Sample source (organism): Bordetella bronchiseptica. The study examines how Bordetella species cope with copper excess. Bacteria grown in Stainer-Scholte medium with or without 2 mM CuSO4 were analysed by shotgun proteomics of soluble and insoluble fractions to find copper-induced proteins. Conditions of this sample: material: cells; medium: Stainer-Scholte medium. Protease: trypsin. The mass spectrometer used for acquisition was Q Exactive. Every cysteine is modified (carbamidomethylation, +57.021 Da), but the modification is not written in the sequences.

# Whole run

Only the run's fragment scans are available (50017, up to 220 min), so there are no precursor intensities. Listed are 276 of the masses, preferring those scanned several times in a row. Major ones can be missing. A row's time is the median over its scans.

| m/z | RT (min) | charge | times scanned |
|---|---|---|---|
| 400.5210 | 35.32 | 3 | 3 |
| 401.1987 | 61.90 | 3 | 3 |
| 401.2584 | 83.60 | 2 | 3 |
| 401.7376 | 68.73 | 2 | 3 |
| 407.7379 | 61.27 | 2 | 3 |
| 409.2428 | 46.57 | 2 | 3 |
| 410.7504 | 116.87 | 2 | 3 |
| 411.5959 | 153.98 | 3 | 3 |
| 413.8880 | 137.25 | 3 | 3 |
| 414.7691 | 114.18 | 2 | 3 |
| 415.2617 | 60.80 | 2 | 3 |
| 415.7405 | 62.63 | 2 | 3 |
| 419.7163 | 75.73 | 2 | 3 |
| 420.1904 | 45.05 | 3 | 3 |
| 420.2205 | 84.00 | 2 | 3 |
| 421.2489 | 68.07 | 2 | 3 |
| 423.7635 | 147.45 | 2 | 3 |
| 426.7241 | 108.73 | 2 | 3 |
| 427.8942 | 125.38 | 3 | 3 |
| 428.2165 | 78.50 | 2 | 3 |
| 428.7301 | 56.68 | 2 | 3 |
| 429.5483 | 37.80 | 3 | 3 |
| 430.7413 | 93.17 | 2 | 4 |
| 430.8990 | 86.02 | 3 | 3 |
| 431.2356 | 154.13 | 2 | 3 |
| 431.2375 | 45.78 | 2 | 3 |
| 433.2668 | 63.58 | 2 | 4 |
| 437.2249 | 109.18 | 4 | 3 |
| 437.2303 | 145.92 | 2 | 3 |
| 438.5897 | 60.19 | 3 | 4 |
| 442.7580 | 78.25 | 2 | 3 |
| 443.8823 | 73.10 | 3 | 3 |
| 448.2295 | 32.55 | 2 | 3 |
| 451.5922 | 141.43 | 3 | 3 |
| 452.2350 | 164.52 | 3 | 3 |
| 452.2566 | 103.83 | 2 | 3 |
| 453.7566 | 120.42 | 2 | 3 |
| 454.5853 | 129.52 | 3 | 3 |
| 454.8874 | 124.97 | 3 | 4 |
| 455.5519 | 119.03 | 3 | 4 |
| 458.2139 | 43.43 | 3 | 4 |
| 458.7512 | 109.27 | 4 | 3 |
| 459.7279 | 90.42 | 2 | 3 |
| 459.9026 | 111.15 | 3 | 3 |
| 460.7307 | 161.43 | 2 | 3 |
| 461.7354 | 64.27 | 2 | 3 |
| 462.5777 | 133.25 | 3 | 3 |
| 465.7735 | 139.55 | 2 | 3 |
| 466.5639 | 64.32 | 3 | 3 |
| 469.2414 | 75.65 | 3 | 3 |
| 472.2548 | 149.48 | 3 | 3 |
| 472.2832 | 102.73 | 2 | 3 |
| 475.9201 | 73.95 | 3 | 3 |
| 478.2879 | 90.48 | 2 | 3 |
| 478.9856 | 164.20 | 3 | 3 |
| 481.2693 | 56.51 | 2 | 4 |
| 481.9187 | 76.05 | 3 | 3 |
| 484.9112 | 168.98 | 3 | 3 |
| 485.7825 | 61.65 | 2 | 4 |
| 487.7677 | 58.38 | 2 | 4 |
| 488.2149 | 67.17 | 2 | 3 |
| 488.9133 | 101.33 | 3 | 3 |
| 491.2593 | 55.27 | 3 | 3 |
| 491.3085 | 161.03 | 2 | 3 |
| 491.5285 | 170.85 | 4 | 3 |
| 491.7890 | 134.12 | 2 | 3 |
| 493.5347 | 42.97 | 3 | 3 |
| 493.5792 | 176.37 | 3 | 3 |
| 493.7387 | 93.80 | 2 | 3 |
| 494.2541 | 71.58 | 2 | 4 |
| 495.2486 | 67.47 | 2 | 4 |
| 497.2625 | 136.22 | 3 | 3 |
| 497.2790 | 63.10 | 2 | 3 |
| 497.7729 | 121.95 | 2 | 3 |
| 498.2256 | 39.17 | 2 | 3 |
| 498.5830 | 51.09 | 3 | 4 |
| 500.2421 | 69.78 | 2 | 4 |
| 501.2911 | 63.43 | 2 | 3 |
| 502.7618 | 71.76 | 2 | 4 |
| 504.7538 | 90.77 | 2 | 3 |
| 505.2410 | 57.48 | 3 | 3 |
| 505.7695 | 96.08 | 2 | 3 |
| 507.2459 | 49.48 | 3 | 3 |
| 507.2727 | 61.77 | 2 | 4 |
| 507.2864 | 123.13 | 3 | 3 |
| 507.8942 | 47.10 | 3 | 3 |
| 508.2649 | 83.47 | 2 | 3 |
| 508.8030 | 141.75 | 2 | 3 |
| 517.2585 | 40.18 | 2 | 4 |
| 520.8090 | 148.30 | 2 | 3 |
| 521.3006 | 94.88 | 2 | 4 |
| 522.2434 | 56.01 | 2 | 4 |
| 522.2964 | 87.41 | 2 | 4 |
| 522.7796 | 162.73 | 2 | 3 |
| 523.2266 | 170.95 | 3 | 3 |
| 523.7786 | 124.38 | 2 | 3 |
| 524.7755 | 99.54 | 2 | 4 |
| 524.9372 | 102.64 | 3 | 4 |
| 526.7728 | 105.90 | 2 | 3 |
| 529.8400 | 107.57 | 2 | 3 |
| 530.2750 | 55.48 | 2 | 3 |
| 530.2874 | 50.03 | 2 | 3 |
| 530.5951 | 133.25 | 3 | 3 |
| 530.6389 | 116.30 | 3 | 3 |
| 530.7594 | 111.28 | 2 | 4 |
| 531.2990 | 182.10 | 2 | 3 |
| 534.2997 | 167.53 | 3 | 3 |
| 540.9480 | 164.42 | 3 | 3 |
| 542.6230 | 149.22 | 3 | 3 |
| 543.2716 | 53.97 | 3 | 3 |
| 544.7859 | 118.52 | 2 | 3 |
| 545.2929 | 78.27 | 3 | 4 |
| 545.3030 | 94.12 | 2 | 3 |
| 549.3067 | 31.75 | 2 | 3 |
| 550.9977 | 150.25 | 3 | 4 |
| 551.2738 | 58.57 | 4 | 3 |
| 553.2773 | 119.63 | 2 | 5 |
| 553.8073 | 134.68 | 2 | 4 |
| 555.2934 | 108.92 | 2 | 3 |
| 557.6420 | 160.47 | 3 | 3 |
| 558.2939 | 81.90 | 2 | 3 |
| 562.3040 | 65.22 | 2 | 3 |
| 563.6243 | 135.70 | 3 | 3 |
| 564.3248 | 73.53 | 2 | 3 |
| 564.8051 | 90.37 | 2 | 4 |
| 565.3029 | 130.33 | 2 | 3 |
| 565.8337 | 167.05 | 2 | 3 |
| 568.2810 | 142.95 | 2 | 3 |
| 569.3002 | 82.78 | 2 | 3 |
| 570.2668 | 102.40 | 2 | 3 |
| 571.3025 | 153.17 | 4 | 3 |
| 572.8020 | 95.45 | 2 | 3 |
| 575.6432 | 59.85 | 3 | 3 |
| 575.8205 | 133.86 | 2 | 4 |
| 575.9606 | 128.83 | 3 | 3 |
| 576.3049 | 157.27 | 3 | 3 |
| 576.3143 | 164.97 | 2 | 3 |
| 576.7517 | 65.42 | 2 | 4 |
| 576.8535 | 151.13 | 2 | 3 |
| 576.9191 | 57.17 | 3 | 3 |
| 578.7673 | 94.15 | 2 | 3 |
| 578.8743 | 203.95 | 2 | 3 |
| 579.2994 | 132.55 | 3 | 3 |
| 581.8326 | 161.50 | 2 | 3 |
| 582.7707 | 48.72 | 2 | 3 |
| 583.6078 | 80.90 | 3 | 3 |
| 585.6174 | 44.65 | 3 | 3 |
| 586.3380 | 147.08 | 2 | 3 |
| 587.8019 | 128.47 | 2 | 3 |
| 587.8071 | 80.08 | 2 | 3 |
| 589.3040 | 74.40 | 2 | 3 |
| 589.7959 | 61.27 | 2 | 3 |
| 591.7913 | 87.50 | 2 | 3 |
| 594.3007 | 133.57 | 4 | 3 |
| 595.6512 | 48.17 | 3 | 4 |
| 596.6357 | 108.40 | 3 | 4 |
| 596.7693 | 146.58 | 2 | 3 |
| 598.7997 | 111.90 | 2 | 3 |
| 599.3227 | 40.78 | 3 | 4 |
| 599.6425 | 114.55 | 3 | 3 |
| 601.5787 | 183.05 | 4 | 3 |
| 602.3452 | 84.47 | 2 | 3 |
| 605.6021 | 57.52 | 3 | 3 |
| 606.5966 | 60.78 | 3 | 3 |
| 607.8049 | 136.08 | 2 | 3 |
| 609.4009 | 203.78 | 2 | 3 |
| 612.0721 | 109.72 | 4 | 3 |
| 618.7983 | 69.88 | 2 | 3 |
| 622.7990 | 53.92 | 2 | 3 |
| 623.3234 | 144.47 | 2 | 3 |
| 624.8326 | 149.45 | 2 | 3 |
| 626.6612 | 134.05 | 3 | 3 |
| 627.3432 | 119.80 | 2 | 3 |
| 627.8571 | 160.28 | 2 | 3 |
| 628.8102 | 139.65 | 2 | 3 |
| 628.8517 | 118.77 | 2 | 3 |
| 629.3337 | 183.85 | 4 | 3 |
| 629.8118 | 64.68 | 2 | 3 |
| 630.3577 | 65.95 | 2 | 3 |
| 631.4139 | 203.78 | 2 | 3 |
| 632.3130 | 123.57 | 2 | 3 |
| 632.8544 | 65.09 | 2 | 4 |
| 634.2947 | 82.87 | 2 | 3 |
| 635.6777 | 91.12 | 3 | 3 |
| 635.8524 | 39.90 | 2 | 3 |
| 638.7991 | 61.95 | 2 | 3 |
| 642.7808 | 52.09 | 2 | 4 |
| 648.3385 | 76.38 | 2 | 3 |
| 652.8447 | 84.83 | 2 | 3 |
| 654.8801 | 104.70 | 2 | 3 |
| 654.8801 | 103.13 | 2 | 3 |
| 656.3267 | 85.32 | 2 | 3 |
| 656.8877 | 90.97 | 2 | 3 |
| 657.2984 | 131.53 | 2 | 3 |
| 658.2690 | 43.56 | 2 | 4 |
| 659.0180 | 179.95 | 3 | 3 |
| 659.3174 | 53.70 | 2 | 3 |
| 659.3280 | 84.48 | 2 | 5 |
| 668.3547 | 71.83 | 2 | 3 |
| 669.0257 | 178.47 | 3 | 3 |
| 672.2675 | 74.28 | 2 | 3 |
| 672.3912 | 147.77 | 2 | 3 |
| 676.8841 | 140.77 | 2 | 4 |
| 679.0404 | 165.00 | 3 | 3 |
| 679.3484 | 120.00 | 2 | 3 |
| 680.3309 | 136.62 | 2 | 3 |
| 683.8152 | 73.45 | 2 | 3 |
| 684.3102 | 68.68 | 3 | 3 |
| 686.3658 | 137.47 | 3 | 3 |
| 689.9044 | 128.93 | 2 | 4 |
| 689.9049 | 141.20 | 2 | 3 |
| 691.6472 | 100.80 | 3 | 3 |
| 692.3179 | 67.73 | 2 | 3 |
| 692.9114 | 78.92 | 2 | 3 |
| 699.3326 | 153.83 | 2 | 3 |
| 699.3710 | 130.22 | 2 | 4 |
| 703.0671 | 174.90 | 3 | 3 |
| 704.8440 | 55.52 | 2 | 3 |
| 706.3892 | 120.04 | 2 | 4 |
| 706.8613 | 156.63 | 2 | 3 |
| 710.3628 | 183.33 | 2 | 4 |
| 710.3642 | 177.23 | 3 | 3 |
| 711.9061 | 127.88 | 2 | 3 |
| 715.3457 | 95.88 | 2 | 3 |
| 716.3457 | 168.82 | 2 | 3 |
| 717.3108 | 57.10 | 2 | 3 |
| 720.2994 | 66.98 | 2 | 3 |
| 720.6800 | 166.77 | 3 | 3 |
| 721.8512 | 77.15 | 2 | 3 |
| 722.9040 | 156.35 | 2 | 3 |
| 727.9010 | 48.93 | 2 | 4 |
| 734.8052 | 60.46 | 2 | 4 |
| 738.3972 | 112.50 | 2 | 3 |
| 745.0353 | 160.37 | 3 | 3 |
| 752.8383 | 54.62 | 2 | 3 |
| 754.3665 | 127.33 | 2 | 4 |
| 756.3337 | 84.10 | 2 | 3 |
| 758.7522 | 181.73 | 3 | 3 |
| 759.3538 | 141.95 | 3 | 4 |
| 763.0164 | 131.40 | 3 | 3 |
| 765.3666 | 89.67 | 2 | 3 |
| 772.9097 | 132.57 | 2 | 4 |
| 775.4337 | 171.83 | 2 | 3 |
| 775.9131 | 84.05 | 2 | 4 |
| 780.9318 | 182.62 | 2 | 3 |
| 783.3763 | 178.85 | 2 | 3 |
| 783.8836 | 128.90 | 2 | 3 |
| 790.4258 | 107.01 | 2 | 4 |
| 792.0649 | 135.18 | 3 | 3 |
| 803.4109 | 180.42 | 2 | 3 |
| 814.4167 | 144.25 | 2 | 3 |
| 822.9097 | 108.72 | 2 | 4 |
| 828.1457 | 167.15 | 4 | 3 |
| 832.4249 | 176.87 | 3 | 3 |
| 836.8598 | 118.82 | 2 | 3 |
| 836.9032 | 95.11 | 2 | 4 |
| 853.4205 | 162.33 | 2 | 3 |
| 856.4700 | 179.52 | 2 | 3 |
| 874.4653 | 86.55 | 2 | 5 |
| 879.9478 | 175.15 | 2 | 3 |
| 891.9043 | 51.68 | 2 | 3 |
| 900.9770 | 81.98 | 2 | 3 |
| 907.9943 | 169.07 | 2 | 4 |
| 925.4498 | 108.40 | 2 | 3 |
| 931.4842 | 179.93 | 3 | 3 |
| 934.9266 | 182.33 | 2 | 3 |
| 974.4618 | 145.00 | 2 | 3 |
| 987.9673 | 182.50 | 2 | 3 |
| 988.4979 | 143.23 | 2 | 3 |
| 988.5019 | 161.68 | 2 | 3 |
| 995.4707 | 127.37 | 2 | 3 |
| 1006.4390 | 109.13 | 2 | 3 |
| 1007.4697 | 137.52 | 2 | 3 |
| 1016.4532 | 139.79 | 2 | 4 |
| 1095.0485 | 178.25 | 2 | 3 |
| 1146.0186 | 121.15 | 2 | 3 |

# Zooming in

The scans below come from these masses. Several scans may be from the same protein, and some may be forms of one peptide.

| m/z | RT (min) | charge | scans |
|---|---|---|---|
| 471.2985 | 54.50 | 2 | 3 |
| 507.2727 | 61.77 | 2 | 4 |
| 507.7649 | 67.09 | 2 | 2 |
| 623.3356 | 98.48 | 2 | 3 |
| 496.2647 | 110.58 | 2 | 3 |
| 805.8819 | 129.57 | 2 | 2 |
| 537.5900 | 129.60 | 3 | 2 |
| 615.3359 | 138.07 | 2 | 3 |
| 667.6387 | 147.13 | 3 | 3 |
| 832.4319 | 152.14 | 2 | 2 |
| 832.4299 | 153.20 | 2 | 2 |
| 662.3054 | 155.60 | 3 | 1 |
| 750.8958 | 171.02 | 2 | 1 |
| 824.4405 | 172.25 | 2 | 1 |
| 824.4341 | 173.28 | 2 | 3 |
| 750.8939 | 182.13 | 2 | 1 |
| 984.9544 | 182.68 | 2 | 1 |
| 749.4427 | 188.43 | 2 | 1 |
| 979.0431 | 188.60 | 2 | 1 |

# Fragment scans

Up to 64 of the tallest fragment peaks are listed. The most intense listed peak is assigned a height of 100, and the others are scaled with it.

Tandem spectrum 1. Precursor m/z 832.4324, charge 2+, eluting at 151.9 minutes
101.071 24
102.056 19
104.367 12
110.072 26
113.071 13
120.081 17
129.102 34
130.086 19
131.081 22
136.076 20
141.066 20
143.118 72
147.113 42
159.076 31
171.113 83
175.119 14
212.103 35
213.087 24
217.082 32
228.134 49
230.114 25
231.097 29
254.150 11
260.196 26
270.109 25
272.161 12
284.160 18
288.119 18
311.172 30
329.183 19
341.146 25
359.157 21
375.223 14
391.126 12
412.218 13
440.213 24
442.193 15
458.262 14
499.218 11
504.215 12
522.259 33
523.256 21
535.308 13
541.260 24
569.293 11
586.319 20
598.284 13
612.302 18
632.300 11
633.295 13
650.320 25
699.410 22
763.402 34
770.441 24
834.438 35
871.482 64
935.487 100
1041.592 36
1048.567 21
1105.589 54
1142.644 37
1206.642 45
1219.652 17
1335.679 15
Interpreted peaks: 147.113 y1 | 260.196 y2 | 375.223 y3 | 522.259 y4 | 650.320 y5 | 763.402 y6 | 834.438 y7 | 935.487 y8 | 1048.567 y9 | 1105.589 y10 | 1206.642 y11 | 1335.679 y12 | 171.113 b2 | 228.134 b3 | 329.183 b4 | 129.102 y1-H2O | 130.086 y1-NH3 | 458.262 y4-CH4SO | 586.319 y5-CH4SO | 632.300 y5-H2O | 633.295 y5-NH3 | 770.441 y7-CH4SO | 871.482 y8-CH4SO | 1041.592 y10-CH4SO | 1142.644 y11-CH4SO | 311.172 b4-H2O | 440.213 b5-H2O | 541.260 b6-H2O | 598.284 b7-H2O | 143.118 a2 | 131.081 int. GT-CO | 141.066 int. GT-H2O | 159.076 int. GT | 212.103 int. AGT-H2O | 213.087 int. TE-H2O | 230.114 int. AGT | 231.097 int. TE | 254.150 int. TGI-H2O | 270.109 int. GTE-H2O | 272.161 int. TGI | 288.119 int. GTE | 359.157 int. AGTE | 391.126 int. QM(ox)D | 504.215 int. LQM(ox)D | 101.071 imm Q | 102.056 imm E
First choice: VAGTETGITALQM(ox)DIK (almost certain, 99%)
Protein: Polyribonucleotide nucleotidyltransferase (pnp, Q7WCQ0)

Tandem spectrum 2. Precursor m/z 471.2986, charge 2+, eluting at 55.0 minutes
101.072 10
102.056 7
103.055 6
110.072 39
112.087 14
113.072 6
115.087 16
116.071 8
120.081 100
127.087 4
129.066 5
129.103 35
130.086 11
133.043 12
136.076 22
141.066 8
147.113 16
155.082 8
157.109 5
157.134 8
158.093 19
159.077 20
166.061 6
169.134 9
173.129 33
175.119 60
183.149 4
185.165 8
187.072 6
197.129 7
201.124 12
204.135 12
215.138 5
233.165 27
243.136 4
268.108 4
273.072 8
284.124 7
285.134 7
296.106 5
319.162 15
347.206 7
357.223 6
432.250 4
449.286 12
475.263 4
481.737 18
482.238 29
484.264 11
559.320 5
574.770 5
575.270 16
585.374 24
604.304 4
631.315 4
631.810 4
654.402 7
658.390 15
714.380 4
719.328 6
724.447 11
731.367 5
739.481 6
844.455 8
Interpreted peaks: 175.119 y1 | 585.374 y5 | 201.124 b2 | 357.223 b3 | 654.402 b6 | 157.109 y1-H2O | 158.093 y1-NH3 | 724.447 y6-NH3 | 173.129 a2 | 112.087 imm R-NH3
First choice: TVRPISIR (almost certain, 98%)
Protein: Polyribonucleotide nucleotidyltransferase (pnp, Q7WCQ0)

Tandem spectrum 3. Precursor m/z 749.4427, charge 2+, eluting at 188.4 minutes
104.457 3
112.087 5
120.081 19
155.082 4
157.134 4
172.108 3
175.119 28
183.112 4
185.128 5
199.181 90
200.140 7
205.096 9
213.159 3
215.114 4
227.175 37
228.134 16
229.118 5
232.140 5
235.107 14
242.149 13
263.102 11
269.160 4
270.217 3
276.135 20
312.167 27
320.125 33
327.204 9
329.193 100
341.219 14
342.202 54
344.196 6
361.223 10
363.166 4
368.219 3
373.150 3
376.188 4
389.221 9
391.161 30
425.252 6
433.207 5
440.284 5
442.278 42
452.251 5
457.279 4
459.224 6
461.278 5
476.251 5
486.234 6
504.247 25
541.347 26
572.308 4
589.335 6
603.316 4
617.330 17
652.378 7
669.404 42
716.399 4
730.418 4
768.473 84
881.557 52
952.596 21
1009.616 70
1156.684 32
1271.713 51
Interpreted peaks: 175.119 y1 | 232.140 y2 | 329.193 y3 | 442.278 y4 | 541.347 y5 | 669.404 y6 | 768.473 y7 | 881.557 y8 | 952.596 y9 | 1009.616 y10 | 1156.684 y11 | 1271.713 y12 | 227.175 b2 | 342.202 b3 | 617.330 b6 | 730.418 b7 | 215.114 y2-NH3 | 312.167 y3-NH3 | 425.252 y4-NH3 | 652.378 y6-NH3 | 199.181 a2 | 589.335 a6 | 155.082 int. PG | 157.134 int. AI-CO | 185.128 int. AI | 200.140 int. VQ-CO | 205.096 int. FG | 213.159 int. IV | 228.134 int. VQ | 229.118 int. LD | 235.107 int. DF-CO | 242.149 int. GAI | 263.102 int. DF | 276.135 int. FGA | 320.125 int. DFG | 327.204 int. VQV | 341.219 int. IVQ | 376.188 int. LDF | 389.221 int. FGAI | 391.161 int. DFGA | 433.207 int. LDFG | 440.284 int. IVQV | 112.087 imm R-NH3 | 120.081 imm F
First choice: LLDFGAIVQVLPGR (almost certain, 99%)
Protein: Polyribonucleotide nucleotidyltransferase (pnp, Q7WCQ0)

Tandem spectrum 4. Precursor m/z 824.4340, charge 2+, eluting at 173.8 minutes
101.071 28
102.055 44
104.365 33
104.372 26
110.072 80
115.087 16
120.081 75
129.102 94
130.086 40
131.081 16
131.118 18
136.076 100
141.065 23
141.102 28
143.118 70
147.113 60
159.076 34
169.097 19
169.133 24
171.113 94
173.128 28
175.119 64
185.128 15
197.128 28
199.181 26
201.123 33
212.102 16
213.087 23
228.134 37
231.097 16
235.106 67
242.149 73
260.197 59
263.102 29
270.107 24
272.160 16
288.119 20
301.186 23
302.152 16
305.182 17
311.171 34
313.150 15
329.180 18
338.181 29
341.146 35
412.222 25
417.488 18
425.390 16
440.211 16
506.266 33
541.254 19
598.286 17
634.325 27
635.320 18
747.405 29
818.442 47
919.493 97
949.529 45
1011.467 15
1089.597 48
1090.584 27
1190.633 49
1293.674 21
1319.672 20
Against scan 1, this peptide measures about 16.00 Da lighter. Shared peaks include that scan's b2, b3, b4, y1 and y2. Moved by the same mass: that scan's y4 to 506.266, y5 to 634.325, y6 to 747.405, y7 to 818.442, y8 to 919.493.
Interpreted peaks: 147.113 y1 | 260.197 y2 | 506.266 y4 | 634.325 y5 | 747.405 y6 | 818.442 y7 | 919.493 y8 | 1089.597 y10 | 1190.633 y11 | 1319.672 y12 | 171.113 b2 | 228.134 b3 | 329.180 b4 | 129.102 y1-H2O | 130.086 y1-NH3 | 311.171 b4-H2O | 440.211 b5-H2O | 598.286 b7-H2O | 143.118 a2 | 301.186 a4 | 270.107 int. GTE-H2O | 272.160 int. TGI | 288.119 int. GTE | 101.071 imm Q | 102.055 imm E
First choice: VAGTETGITALQMDIK (almost certain, 99%)
Protein: Polyribonucleotide nucleotidyltransferase (pnp, Q7WCQ0)

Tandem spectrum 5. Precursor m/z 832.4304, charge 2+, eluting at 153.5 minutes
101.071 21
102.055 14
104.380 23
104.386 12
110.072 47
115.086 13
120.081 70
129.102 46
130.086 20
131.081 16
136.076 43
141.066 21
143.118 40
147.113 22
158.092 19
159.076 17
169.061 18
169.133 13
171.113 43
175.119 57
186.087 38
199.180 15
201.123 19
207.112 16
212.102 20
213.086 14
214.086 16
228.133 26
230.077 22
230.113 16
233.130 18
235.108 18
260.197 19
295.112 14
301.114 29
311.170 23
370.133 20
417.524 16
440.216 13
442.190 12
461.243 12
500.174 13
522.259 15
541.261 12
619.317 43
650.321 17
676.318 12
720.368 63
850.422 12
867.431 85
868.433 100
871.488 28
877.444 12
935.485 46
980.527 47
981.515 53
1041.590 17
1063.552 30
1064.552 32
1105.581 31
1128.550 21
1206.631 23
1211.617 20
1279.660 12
Same precursor as scan 1, but 2 min later. Recurring here: scan 1's b2, b3, y1, y2, y4, y5, y8 and y11.
Interpreted peaks: 147.113 y1 | 260.197 y2 | 522.259 y4 | 650.321 y5 | 935.485 y8 | 1206.631 y11 | 171.113 b2 | 228.133 b3 | 129.102 y1-H2O | 130.086 y1-NH3 | 871.488 y8-CH4SO | 1041.590 y10-CH4SO | 311.170 b4-H2O | 440.216 b5-H2O | 541.261 b6-H2O | 143.118 a2 | 212.102 int. AGT-H2O | 230.113 int. AGT | 101.071 imm Q | 102.055 imm E
First choice: VAGTETGITALQM(ox)DIK (almost certain, 99%)
Protein: Polyribonucleotide nucleotidyltransferase (pnp, Q7WCQ0)
Probably co-isolated: ANDSFM(ox)IFTGTANTR (2+, m/z 831.38): 175.119 y1 | 186.087 b2 | 301.114 b3 | 461.243 y4 | 619.317 y6 | 720.368 y7 | 867.431 y8

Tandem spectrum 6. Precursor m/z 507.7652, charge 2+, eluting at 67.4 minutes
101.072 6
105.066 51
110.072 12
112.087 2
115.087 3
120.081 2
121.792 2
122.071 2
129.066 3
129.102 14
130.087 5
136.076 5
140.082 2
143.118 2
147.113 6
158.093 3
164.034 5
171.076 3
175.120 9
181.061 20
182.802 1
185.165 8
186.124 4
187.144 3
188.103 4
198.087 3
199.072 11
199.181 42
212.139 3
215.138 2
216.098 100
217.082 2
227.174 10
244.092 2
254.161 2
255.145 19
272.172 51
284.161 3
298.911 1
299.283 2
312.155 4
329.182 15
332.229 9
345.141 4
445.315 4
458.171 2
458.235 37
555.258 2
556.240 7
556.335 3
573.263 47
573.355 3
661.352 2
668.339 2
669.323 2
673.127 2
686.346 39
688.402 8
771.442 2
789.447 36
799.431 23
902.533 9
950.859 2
Interpreted peaks: 175.120 y1 | 272.172 y2 | 458.235 y4 | 573.263 y5 | 686.346 y6 | 799.431 y7 | 216.098 b2 | 329.182 b3 | 158.093 y1-NH3 | 254.161 y2-H2O | 255.145 y2-NH3 | 555.258 y5-H2O | 556.240 y5-NH3 | 668.339 y6-H2O | 669.323 y6-NH3 | 198.087 b2-H2O | 199.072 b2-NH3 | 312.155 b3-NH3 | 188.103 a2 | 199.181 int. IL-CO | 227.174 int. IL | 101.072 imm Q | 112.087 imm R-NH3
First choice: SQILN(deam)GEPR (almost certain, 99%)
Protein: Polyribonucleotide nucleotidyltransferase (pnp, Q7WCQ0)

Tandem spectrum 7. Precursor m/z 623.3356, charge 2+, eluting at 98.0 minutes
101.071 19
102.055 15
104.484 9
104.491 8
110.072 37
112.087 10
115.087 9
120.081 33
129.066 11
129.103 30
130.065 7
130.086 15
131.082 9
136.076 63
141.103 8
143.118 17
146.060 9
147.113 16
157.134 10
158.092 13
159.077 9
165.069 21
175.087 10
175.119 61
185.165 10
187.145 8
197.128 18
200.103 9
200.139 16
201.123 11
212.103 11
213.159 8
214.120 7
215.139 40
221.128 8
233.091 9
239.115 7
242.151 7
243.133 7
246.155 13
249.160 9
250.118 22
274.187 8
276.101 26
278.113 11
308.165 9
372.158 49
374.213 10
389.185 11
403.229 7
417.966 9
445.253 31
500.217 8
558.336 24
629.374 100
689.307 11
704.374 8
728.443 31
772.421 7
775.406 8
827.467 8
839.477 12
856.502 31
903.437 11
Interpreted peaks: 175.119 y1 | 246.155 y2 | 374.213 y3 | 445.253 y4 | 558.336 y5 | 629.374 y6 | 728.443 y7 | 856.502 y8 | 243.133 b2 | 158.092 y1-NH3 | 839.477 y8-NH3 | 372.158 b3-H2O | 500.217 b4-H2O | 102.055 a1 | 215.139 a2 | 200.103 int. AQ | 276.101 int. M(ox)Q | 389.185 int. IM(ox)Q | 101.071 imm Q | 112.087 imm R-NH3
First choice: EIM(ox)QVALAQAR (almost certain, 99%)
Protein: Polyribonucleotide nucleotidyltransferase (pnp, Q7WCQ0)

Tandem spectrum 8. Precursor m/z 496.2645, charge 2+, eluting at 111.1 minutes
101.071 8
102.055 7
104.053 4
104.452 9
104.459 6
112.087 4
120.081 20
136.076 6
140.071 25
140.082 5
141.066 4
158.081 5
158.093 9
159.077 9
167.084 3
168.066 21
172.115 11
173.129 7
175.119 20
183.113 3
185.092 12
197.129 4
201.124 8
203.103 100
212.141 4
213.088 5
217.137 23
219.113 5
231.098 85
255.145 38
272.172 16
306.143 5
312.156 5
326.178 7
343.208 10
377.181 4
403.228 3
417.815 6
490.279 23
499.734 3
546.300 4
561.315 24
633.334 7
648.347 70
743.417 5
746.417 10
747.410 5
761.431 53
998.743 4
Interpreted peaks: 175.119 y1 | 272.172 y2 | 343.208 y3 | 490.279 y4 | 561.315 y5 | 648.347 y6 | 761.431 y7 | 231.098 b2 | 158.093 y1-NH3 | 255.145 y2-NH3 | 743.417 y7-H2O | 213.088 b2-H2O | 203.103 a2 | 141.066 int. SA-H2O | 159.077 int. SA | 173.129 int. LS-CO | 183.113 int. LS-H2O | 201.124 int. LS | 219.113 int. AF | 306.143 int. SAF | 377.181 int. SAFA | 102.055 imm E | 112.087 imm R-NH3 | 120.081 imm F
First choice: TELSAFAPR (almost certain, 99%)
Protein: Polyribonucleotide nucleotidyltransferase (pnp, Q7WCQ0)

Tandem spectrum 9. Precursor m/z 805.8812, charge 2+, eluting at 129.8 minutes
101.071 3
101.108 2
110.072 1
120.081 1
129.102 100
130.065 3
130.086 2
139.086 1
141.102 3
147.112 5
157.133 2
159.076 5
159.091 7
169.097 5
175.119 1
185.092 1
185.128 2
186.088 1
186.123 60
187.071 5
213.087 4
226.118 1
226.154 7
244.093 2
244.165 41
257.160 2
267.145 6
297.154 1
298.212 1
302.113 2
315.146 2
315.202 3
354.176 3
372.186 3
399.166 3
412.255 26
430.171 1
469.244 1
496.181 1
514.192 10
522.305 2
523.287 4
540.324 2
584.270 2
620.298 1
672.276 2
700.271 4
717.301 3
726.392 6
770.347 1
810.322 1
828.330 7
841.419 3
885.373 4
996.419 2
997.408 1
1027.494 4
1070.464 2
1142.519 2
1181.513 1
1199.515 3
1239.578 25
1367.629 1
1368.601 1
Interpreted peaks: 147.112 y1 | 244.165 y2 | 315.202 y3 | 412.255 y4 | 726.392 y6 | 841.419 y7 | 1027.494 y8 | 1142.519 y9 | 1239.578 y10 | 620.298 y10^2 | 187.071 b2 | 244.093 b3 | 372.186 b4 | 469.244 b5 | 584.270 b6 | 770.347 b7 | 885.373 b8 | 1199.515 b10 | 129.102 y1-H2O | 130.086 y1-NH3 | 226.154 y2-H2O | 523.287 y5-NH3 | 354.176 b4-H2O | 1181.513 b10-H2O | 159.076 a2 | 257.160 int. AGK | 297.154 int. QPA | 399.166 int. PDW | 430.171 int. DWQ | 514.192 int. PDWD | 700.271 int. PDWDW | 828.330 int. PDWDWQ | 101.071 imm Q | 101.108 imm K | 159.091 imm W
First choice: DAGKPDWDWQPAPK (almost certain, 99%)
Protein: Polyribonucleotide nucleotidyltransferase (pnp, Q7WCQ0)

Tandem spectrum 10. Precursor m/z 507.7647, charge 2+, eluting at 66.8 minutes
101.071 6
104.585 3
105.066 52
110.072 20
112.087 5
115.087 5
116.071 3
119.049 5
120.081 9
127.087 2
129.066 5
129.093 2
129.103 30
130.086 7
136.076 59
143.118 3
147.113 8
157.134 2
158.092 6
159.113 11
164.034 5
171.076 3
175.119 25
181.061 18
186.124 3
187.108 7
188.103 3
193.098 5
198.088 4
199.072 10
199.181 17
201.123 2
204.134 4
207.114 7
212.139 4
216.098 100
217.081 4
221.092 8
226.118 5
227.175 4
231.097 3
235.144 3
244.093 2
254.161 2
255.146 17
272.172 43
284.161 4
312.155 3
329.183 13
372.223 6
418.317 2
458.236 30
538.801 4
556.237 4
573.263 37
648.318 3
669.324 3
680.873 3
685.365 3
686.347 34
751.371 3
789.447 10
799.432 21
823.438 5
The same precursor as scan 6. Shared peaks include that scan's b2, b3, y1, y2, y4, y5, y6 and y7.
Interpreted peaks: 175.119 y1 | 272.172 y2 | 458.236 y4 | 573.263 y5 | 686.347 y6 | 799.432 y7 | 216.098 b2 | 329.183 b3 | 158.092 y1-NH3 | 254.161 y2-H2O | 255.146 y2-NH3 | 556.237 y5-NH3 | 669.324 y6-NH3 | 198.088 b2-H2O | 199.072 b2-NH3 | 312.155 b3-NH3 | 188.103 a2 | 199.181 int. IL-CO | 227.175 int. IL | 101.071 imm Q | 112.087 imm R-NH3
First choice: SQILN(deam)GEPR (almost certain, 99%)
Protein: Polyribonucleotide nucleotidyltransferase (pnp, Q7WCQ0)

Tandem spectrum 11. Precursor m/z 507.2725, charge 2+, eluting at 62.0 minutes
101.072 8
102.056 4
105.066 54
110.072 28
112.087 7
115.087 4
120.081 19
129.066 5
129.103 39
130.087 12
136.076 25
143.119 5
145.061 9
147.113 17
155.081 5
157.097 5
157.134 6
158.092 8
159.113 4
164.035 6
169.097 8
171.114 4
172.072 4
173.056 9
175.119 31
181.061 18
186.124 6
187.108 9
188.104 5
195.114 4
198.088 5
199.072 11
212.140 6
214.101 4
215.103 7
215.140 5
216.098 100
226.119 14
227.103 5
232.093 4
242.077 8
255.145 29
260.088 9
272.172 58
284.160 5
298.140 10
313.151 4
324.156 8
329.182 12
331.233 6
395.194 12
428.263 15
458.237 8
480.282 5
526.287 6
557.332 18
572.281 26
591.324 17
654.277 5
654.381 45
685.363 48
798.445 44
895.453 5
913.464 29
Against scan 10, the neutral mass is about 0.98 Da lighter. The peaks in common include scan 10's b2, b3, y1, y2 and y4. Moved by the same mass: scan 10's y5 to 572.281, y6 to 685.363, y7 to 798.445.
Interpreted peaks: 175.119 y1 | 272.172 y2 | 458.237 y4 | 572.281 y5 | 685.363 y6 | 798.445 y7 | 216.098 b2 | 329.182 b3 | 158.092 y1-NH3 | 255.145 y2-NH3 | 198.088 b2-H2O | 199.072 b2-NH3 | 188.104 a2 | 172.072 int. NG | 227.103 int. EP | 101.072 imm Q | 102.056 imm E | 112.087 imm R-NH3
First choice: SQILNGEPR (almost certain, 99%)
Protein: Polyribonucleotide nucleotidyltransferase (pnp, Q7WCQ0)

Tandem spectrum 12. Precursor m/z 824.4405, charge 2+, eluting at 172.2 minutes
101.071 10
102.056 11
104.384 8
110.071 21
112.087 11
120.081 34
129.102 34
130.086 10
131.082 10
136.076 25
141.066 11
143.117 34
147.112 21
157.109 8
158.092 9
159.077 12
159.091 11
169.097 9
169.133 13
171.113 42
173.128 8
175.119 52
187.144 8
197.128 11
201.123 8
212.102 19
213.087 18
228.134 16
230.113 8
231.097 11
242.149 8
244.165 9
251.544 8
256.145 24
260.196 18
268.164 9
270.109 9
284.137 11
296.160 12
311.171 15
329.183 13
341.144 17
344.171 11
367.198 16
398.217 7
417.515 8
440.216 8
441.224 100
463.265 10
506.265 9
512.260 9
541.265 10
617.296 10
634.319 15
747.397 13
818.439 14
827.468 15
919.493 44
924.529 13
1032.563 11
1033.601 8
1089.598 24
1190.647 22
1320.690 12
The same precursor as scan 4, but 2 min earlier. Shared peaks include that scan's y2, y4, y5, y6, y7, y8, y10 and y11.
Interpreted peaks: 147.112 y1 | 260.196 y2 | 506.265 y4 | 634.319 y5 | 747.397 y6 | 818.439 y7 | 919.493 y8 | 1032.563 y9 | 1089.598 y10 | 1190.647 y11 | 171.113 b2 | 228.134 b3 | 329.183 b4 | 129.102 y1-H2O | 130.086 y1-NH3 | 617.296 y5-NH3 | 311.171 b4-H2O | 440.216 b5-H2O | 541.265 b6-H2O | 143.117 a2 | 212.102 int. AGT-H2O | 230.113 int. AGT | 101.071 imm Q | 102.056 imm E
First choice: VAGTETGITALQMDIK (highly likely, 90%)
Protein: Polyribonucleotide nucleotidyltransferase (pnp, Q7WCQ0)

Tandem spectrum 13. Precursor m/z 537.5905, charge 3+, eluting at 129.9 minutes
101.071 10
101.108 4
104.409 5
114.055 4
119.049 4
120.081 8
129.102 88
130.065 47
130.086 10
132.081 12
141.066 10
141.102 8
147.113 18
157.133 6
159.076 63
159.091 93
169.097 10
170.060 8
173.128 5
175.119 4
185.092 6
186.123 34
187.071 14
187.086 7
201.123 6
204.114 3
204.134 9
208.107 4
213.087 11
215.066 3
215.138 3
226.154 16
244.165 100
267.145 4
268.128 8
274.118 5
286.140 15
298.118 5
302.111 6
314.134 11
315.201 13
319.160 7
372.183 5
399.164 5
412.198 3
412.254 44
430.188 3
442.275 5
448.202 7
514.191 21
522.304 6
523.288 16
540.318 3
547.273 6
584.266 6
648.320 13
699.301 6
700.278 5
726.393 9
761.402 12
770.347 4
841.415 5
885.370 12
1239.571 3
The same neutral mass as scan 9, in a different charge state and at about the same time. Recurring here: that scan's b8, y1, y2, y3, y4, y6, y7 and y10.
Interpreted peaks: 147.113 y1 | 244.165 y2 | 315.201 y3 | 412.254 y4 | 540.318 y5 | 726.393 y6 | 841.415 y7 | 1239.571 y10 | 187.071 b2 | 372.183 b4 | 584.266 b6 | 770.347 b7 | 885.370 b8 | 129.102 y1-H2O | 130.086 y1-NH3 | 226.154 y2-H2O | 523.288 y5-NH3 | 159.076 a2 | 141.102 int. PA-CO | 169.097 int. PA | 185.092 int. PD-CO | 186.123 int. GK | 213.087 int. PD | 274.118 int. DW-CO | 302.111 int. DW | 399.164 int. PDW | 412.198 int. WQP | 514.191 int. PDWD | 101.071 imm Q | 101.108 imm K | 159.091 imm W
First choice: DAGKPDWDWQPAPK (almost certain, 99%)
Protein: Polyribonucleotide nucleotidyltransferase (pnp, Q7WCQ0)

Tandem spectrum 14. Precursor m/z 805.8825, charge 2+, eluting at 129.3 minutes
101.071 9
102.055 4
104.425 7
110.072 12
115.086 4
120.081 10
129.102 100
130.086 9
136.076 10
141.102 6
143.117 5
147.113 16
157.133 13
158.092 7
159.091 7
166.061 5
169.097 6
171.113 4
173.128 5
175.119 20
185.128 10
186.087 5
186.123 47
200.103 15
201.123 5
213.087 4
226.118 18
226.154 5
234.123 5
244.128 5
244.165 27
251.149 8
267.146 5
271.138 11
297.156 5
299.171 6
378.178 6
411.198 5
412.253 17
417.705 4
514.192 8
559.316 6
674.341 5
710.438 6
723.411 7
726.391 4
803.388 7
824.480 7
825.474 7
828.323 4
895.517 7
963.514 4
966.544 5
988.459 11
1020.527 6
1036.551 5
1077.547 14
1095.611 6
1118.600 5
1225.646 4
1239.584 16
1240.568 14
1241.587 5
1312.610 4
The same neutral mass as scan 13, in a different charge state. Recurring here: scan 13's y1, y2, y4, y6 and y10.
Interpreted peaks: 147.113 y1 | 244.165 y2 | 412.253 y4 | 726.391 y6 | 1239.584 y10 | 129.102 y1-H2O | 130.086 y1-NH3 | 226.154 y2-H2O | 101.071 imm Q | 159.091 imm W
First choice: DAGKPDWDWQPAPK (highly likely, 90%)
Protein: Polyribonucleotide nucleotidyltransferase (pnp, Q7WCQ0)

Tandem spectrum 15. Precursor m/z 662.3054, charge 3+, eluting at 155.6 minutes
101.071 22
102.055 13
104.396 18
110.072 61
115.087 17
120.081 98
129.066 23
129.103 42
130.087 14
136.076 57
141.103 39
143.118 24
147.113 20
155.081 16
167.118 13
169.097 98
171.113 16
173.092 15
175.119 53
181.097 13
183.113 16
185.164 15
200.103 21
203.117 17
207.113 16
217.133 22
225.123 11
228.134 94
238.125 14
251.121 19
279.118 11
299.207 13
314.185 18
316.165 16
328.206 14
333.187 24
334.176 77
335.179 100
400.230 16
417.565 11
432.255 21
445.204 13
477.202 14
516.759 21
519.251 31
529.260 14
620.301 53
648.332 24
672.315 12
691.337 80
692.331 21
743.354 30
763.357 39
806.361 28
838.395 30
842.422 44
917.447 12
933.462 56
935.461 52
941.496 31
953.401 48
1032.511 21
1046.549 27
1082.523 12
Interpreted peaks: 175.119 y1 | 333.187 y3 | 519.251 y5 | 620.301 y6 | 691.337 y7 | 838.395 y8 | 935.461 y9 | 1032.511 y10 | 516.759 y10^2 | 279.118 b2 | 529.260 b4 | 692.331 b5 | 806.361 b6 | 953.401 b7 | 477.202 b7^2 | 316.165 y3-NH3 | 445.204 y4-NH3 | 917.447 y9-H2O | 251.121 a2 | 102.055 imm E | 110.072 imm H | 120.081 imm F | 136.076 imm Y
First choice: FMLHYNM(ox)PPFATGETGR (almost certain, 99%)
Protein: Polyribonucleotide nucleotidyltransferase (pnp, Q7WCQ0)

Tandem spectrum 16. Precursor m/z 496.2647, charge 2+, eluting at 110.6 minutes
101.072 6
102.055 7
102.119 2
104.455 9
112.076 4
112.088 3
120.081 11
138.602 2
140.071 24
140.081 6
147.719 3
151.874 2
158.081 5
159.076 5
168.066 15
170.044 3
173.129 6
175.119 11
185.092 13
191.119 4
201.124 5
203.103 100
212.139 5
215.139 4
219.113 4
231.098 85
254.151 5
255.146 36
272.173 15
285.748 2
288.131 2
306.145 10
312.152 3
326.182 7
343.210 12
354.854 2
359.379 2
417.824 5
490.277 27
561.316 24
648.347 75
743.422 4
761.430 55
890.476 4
Same precursor as scan 8. Shared peaks include that scan's b2, y1, y2, y3, y4, y5, y6 and y7.
Interpreted peaks: 175.119 y1 | 272.173 y2 | 343.210 y3 | 490.277 y4 | 561.316 y5 | 648.347 y6 | 761.430 y7 | 890.476 y8 | 231.098 b2 | 255.146 y2-NH3 | 326.182 y3-NH3 | 743.422 y7-H2O | 203.103 a2 | 159.076 int. SA | 173.129 int. LS-CO | 191.119 int. AF-CO | 201.124 int. LS | 219.113 int. AF | 306.145 int. SAF | 102.055 imm E | 112.088 imm R-NH3 | 120.081 imm F
First choice: TELSAFAPR (almost certain, 99%)
Protein: Polyribonucleotide nucleotidyltransferase (pnp, Q7WCQ0)

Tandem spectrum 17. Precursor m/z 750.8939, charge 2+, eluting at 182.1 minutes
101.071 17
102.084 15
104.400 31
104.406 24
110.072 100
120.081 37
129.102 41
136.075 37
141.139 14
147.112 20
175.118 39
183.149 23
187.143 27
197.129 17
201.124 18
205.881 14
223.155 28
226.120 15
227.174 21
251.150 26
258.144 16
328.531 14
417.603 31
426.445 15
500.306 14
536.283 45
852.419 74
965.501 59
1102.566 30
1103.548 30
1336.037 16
Interpreted peaks: 175.118 y1 | 852.419 y7 | 965.501 y8 | 1102.566 y9 | 536.283 b5 | 258.144 a3 | 201.124 int. IS | 223.155 int. LH-CO | 227.174 int. LL | 251.150 int. LH | 110.072 imm H | 136.075 imm Y
First choice: DGLLHISEIANYR (highly likely, 90%)
Protein: Polyribonucleotide nucleotidyltransferase (pnp, Q7WCQ0)

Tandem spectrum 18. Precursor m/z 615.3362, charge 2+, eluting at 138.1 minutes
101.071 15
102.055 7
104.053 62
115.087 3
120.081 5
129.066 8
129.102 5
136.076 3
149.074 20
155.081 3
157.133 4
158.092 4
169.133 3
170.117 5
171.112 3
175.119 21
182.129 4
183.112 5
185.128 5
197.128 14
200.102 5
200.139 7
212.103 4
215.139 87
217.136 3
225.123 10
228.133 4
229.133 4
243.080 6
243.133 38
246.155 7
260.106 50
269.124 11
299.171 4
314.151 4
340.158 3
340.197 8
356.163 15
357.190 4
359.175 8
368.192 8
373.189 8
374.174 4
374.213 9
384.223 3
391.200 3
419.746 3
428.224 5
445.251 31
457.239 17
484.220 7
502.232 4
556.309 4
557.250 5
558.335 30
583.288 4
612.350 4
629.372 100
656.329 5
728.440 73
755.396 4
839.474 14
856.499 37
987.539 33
Against scan 7, the neutral mass is about 16.00 Da lighter. Recurring here: that scan's y1, y2, y3, y4, y5, y6, y7 and y8.
Interpreted peaks: 175.119 y1 | 246.155 y2 | 374.213 y3 | 445.251 y4 | 558.335 y5 | 629.372 y6 | 728.440 y7 | 856.499 y8 | 987.539 y9 | 243.133 b2 | 374.174 b3 | 502.232 b4 | 158.092 y1-NH3 | 357.190 y3-NH3 | 428.224 y4-NH3 | 612.350 y6-NH3 | 839.474 y8-NH3 | 225.123 b2-H2O | 356.163 b3-H2O | 484.220 b4-H2O | 583.288 b5-H2O | 102.055 a1 | 215.139 a2 | 157.133 int. AL-CO | 171.112 int. VA | 185.128 int. AL | 200.102 int. AQ | 200.139 int. QV-CO | 228.133 int. QV | 260.106 int. MQ | 299.171 int. QVA | 359.175 int. MQV | 373.189 int. IMQ | 384.223 int. ALAQ | 101.071 imm Q | 104.053 imm M
First choice: EIMQVALAQAR (almost certain, 99%)
Protein: Polyribonucleotide nucleotidyltransferase (pnp, Q7WCQ0)

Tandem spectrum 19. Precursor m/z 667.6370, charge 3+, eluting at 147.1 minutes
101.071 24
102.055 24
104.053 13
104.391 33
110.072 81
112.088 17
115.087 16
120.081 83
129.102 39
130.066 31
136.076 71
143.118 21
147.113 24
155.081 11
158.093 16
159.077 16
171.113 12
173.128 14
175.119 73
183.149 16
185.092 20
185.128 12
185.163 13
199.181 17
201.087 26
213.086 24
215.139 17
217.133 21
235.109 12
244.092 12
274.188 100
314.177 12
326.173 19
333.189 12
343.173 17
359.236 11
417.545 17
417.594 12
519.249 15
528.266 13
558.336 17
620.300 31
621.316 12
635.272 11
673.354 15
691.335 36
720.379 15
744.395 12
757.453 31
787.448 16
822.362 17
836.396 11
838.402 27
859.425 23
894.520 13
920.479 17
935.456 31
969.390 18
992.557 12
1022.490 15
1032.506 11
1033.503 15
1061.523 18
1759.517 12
Against scan 15, the neutral mass is about 15.99 Da heavier. Shared peaks include scan 15's y1, y3, y5, y6, y7, y8, y9 and y10. Shifted by that mass: that scan's b6 to 822.362, b7 to 969.390.
Interpreted peaks: 175.119 y1 | 333.189 y3 | 519.249 y5 | 620.300 y6 | 691.335 y7 | 838.402 y8 | 935.456 y9 | 1032.506 y10 | 822.362 b6 | 969.390 b7 | 158.093 y1-NH3 | 102.055 imm E | 104.053 imm M | 110.072 imm H | 112.088 imm R-NH3 | 120.081 imm F | 136.076 imm Y
First choice: FM(ox)LHYNM(ox)PPFATGETGR (almost certain, 99%)
Protein: Polyribonucleotide nucleotidyltransferase (pnp, Q7WCQ0)

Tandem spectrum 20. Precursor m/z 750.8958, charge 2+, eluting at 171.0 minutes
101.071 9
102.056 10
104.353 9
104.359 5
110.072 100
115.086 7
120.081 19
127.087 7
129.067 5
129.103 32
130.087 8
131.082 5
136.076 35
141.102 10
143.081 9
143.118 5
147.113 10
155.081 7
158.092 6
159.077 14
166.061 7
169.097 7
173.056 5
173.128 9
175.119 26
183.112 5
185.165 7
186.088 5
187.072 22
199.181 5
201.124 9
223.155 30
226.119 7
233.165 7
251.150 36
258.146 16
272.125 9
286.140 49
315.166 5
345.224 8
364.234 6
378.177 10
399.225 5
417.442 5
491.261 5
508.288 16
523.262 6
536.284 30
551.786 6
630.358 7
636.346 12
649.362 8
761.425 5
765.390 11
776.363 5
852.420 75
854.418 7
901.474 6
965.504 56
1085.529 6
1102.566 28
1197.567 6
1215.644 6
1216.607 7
Same precursor as scan 17, but 11 min earlier. Recurring here: scan 17's b5, y1, y7, y8 and y9.
Interpreted peaks: 175.119 y1 | 523.262 y4 | 636.346 y5 | 765.390 y6 | 852.420 y7 | 965.504 y8 | 1102.566 y9 | 551.786 y9^2 | 1215.644 y10 | 173.056 b2 | 286.140 b3 | 399.225 b4 | 536.284 b5 | 649.362 b6 | 158.092 y1-NH3 | 1085.529 y9-NH3 | 258.146 a3 | 508.288 a5 | 173.128 int. IS-CO | 183.112 int. IS-H2O | 186.088 int. AN | 201.124 int. IS | 223.155 int. LH-CO | 251.150 int. LH | 364.234 int. LLH | 102.056 imm E | 110.072 imm H | 136.076 imm Y
First choice: DGLLHISEIANYR (almost certain, 99%)
Protein: Polyribonucleotide nucleotidyltransferase (pnp, Q7WCQ0)

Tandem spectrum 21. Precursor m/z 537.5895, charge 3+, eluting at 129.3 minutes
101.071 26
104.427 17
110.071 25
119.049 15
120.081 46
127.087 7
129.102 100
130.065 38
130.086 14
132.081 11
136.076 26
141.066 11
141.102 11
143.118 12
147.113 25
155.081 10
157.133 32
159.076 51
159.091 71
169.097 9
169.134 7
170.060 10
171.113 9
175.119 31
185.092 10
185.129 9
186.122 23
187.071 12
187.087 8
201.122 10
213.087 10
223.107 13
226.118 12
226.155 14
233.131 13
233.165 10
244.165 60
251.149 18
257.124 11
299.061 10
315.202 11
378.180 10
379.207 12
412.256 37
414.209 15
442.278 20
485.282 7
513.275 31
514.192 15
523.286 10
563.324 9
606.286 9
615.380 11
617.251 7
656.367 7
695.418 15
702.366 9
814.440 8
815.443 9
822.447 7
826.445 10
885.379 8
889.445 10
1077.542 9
The same neutral mass as scan 9, in a different charge state. The peaks in common include that scan's b2, b8, y1, y2, y3 and y4.
Interpreted peaks: 147.113 y1 | 244.165 y2 | 315.202 y3 | 412.256 y4 | 187.071 b2 | 885.379 b8 | 129.102 y1-H2O | 130.086 y1-NH3 | 226.155 y2-H2O | 523.286 y5-NH3 | 226.118 b5-H2O^2 | 159.076 a2 | 514.192 int. PDWD | 101.071 imm Q | 159.091 imm W
First choice: DAGKPDWDWQPAPK (highly likely, 90%)
Protein: Polyribonucleotide nucleotidyltransferase (pnp, Q7WCQ0)
Probably co-isolated: RGAEVPIPTDVVCAK (3+, m/z 537.96): 378.180 y3 | 414.209 b4 | 513.275 b5 | 889.445 y8

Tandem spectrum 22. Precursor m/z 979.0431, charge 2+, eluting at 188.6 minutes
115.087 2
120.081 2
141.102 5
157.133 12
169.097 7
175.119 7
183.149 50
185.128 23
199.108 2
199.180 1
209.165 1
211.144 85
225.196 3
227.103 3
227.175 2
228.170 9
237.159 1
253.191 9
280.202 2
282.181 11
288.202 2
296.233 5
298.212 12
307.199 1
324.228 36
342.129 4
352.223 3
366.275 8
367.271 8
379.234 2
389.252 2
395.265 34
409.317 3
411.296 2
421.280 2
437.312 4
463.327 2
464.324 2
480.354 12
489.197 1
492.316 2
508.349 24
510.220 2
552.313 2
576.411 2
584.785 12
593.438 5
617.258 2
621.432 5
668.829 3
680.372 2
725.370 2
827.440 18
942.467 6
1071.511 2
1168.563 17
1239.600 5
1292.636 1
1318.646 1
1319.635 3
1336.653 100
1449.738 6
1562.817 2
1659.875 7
Interpreted peaks: 175.119 y1 | 288.202 y2 | 389.252 y3 | 552.313 y4 | 680.372 y5 | 827.440 y6 | 942.467 y7 | 1071.511 y8 | 1168.563 y9 | 584.785 y9^2 | 1239.600 y10 | 1336.653 y11 | 668.829 y11^2 | 1449.738 y12 | 725.370 y12^2 | 1562.817 y13 | 1659.875 y14 | 185.128 b2 | 298.212 b3 | 395.265 b4 | 508.349 b5 | 621.432 b6 | 1318.646 y11-H2O | 1319.635 y11-NH3 | 280.202 b3-H2O | 157.133 a2 | 367.271 a4 | 480.354 a5 | 593.438 a6 | 141.102 int. PA-CO | 169.097 int. PA | 183.149 int. LP-CO | 199.108 int. PE-CO | 199.180 int. LL-CO | 211.144 int. LP | 227.103 int. PE | 227.175 int. LL | 282.181 int. LPA | 324.228 int. LLP | 342.129 int. PED | 379.234 int. LPAP | 421.280 int. PLLP | 437.312 int. LLPL | 489.197 int. PEDF | 492.316 int. PLLPA | 510.220 int. PAPED | 617.258 int. PEDFQ | 120.081 imm F
First choice: ALLPLLPAPEDFQYTIR (almost certain, 99%)
Protein: Polyribonucleotide nucleotidyltransferase (pnp, Q7WCQ0)

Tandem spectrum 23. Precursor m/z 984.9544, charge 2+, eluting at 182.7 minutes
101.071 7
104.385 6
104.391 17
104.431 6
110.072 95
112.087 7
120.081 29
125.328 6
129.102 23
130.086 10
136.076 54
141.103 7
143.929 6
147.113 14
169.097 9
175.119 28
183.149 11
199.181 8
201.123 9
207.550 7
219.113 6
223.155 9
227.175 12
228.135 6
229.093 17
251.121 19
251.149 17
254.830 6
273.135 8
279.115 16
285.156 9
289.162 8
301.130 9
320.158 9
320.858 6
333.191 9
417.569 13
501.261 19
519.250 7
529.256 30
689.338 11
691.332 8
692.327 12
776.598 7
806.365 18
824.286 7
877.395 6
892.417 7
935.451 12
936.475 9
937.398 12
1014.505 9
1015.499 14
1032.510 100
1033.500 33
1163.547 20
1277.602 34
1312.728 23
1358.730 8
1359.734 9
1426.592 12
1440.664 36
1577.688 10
Against scan 15, this peptide measures about 16.00 Da lighter. Recurring here: that scan's b5, b6, y1, y3, y5, y7, y9 and y10. Shifted by that mass: that scan's b7 to 937.398.
Interpreted peaks: 175.119 y1 | 333.191 y3 | 519.250 y5 | 691.332 y7 | 935.451 y9 | 1032.510 y10 | 1163.547 y11 | 1277.602 y12 | 1440.664 y13 | 1577.688 y14 | 279.115 b2 | 529.256 b4 | 692.327 b5 | 806.365 b6 | 937.398 b7 | 1014.505 y10-H2O | 1015.499 y10-NH3 | 251.121 a2 | 501.261 a4 | 219.113 int. FA | 223.155 int. LH-CO | 251.149 int. LH | 273.135 int. HY-CO | 301.130 int. HY | 320.158 int. FAT | 110.072 imm H | 112.087 imm R-NH3 | 120.081 imm F | 136.076 imm Y
First choice: FMLHYNMPPFATGETGR (almost certain, 99%)
Protein: Polyribonucleotide nucleotidyltransferase (pnp, Q7WCQ0)

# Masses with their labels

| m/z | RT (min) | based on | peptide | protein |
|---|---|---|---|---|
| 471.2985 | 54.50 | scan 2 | TVRPISIR | pnp |
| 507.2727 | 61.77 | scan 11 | SQILNGEPR | pnp |
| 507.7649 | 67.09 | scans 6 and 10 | SQILN(deam)GEPR | pnp |
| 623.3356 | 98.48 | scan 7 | EIM(ox)QVALAQAR | pnp |
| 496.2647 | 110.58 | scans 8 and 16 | TELSAFAPR | pnp |
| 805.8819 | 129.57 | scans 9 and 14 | DAGKPDWDWQPAPK | pnp |
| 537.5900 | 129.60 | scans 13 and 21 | DAGKPDWDWQPAPK | pnp |
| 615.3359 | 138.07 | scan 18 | EIMQVALAQAR | pnp |
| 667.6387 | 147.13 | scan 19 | FM(ox)LHYNM(ox)PPFATGETGR | pnp |
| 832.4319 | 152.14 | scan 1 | VAGTETGITALQM(ox)DIK | pnp |
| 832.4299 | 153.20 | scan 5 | VAGTETGITALQM(ox)DIK | pnp |
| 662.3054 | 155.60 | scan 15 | FMLHYNM(ox)PPFATGETGR | pnp |
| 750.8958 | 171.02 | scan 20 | DGLLHISEIANYR | pnp |
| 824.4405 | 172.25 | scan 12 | VAGTETGITALQMDIK | pnp |
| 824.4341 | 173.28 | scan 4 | VAGTETGITALQMDIK | pnp |
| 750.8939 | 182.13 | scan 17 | DGLLHISEIANYR | pnp |
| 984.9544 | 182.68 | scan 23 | FMLHYNMPPFATGETGR | pnp |
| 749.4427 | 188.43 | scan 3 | LLDFGAIVQVLPGR | pnp |
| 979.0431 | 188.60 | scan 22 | ALLPLLPAPEDFQYTIR | pnp |

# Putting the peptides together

- Scans 1, 2, 3, 4, 5, 6, 7, 8, 9, 10, 11, 12, 13, 14, 15, 16, 17, 18, 19, 20, 21, 22 and 23: 10 peptides of Polyribonucleotide nucleotidyltransferase (pnp, Q7WCQ0). These scans cover residues 225-238, 312-320, 328-335, 381-397, 415-431, 500-515, 522-532, 551-559 and 637-663 of its 719 residues.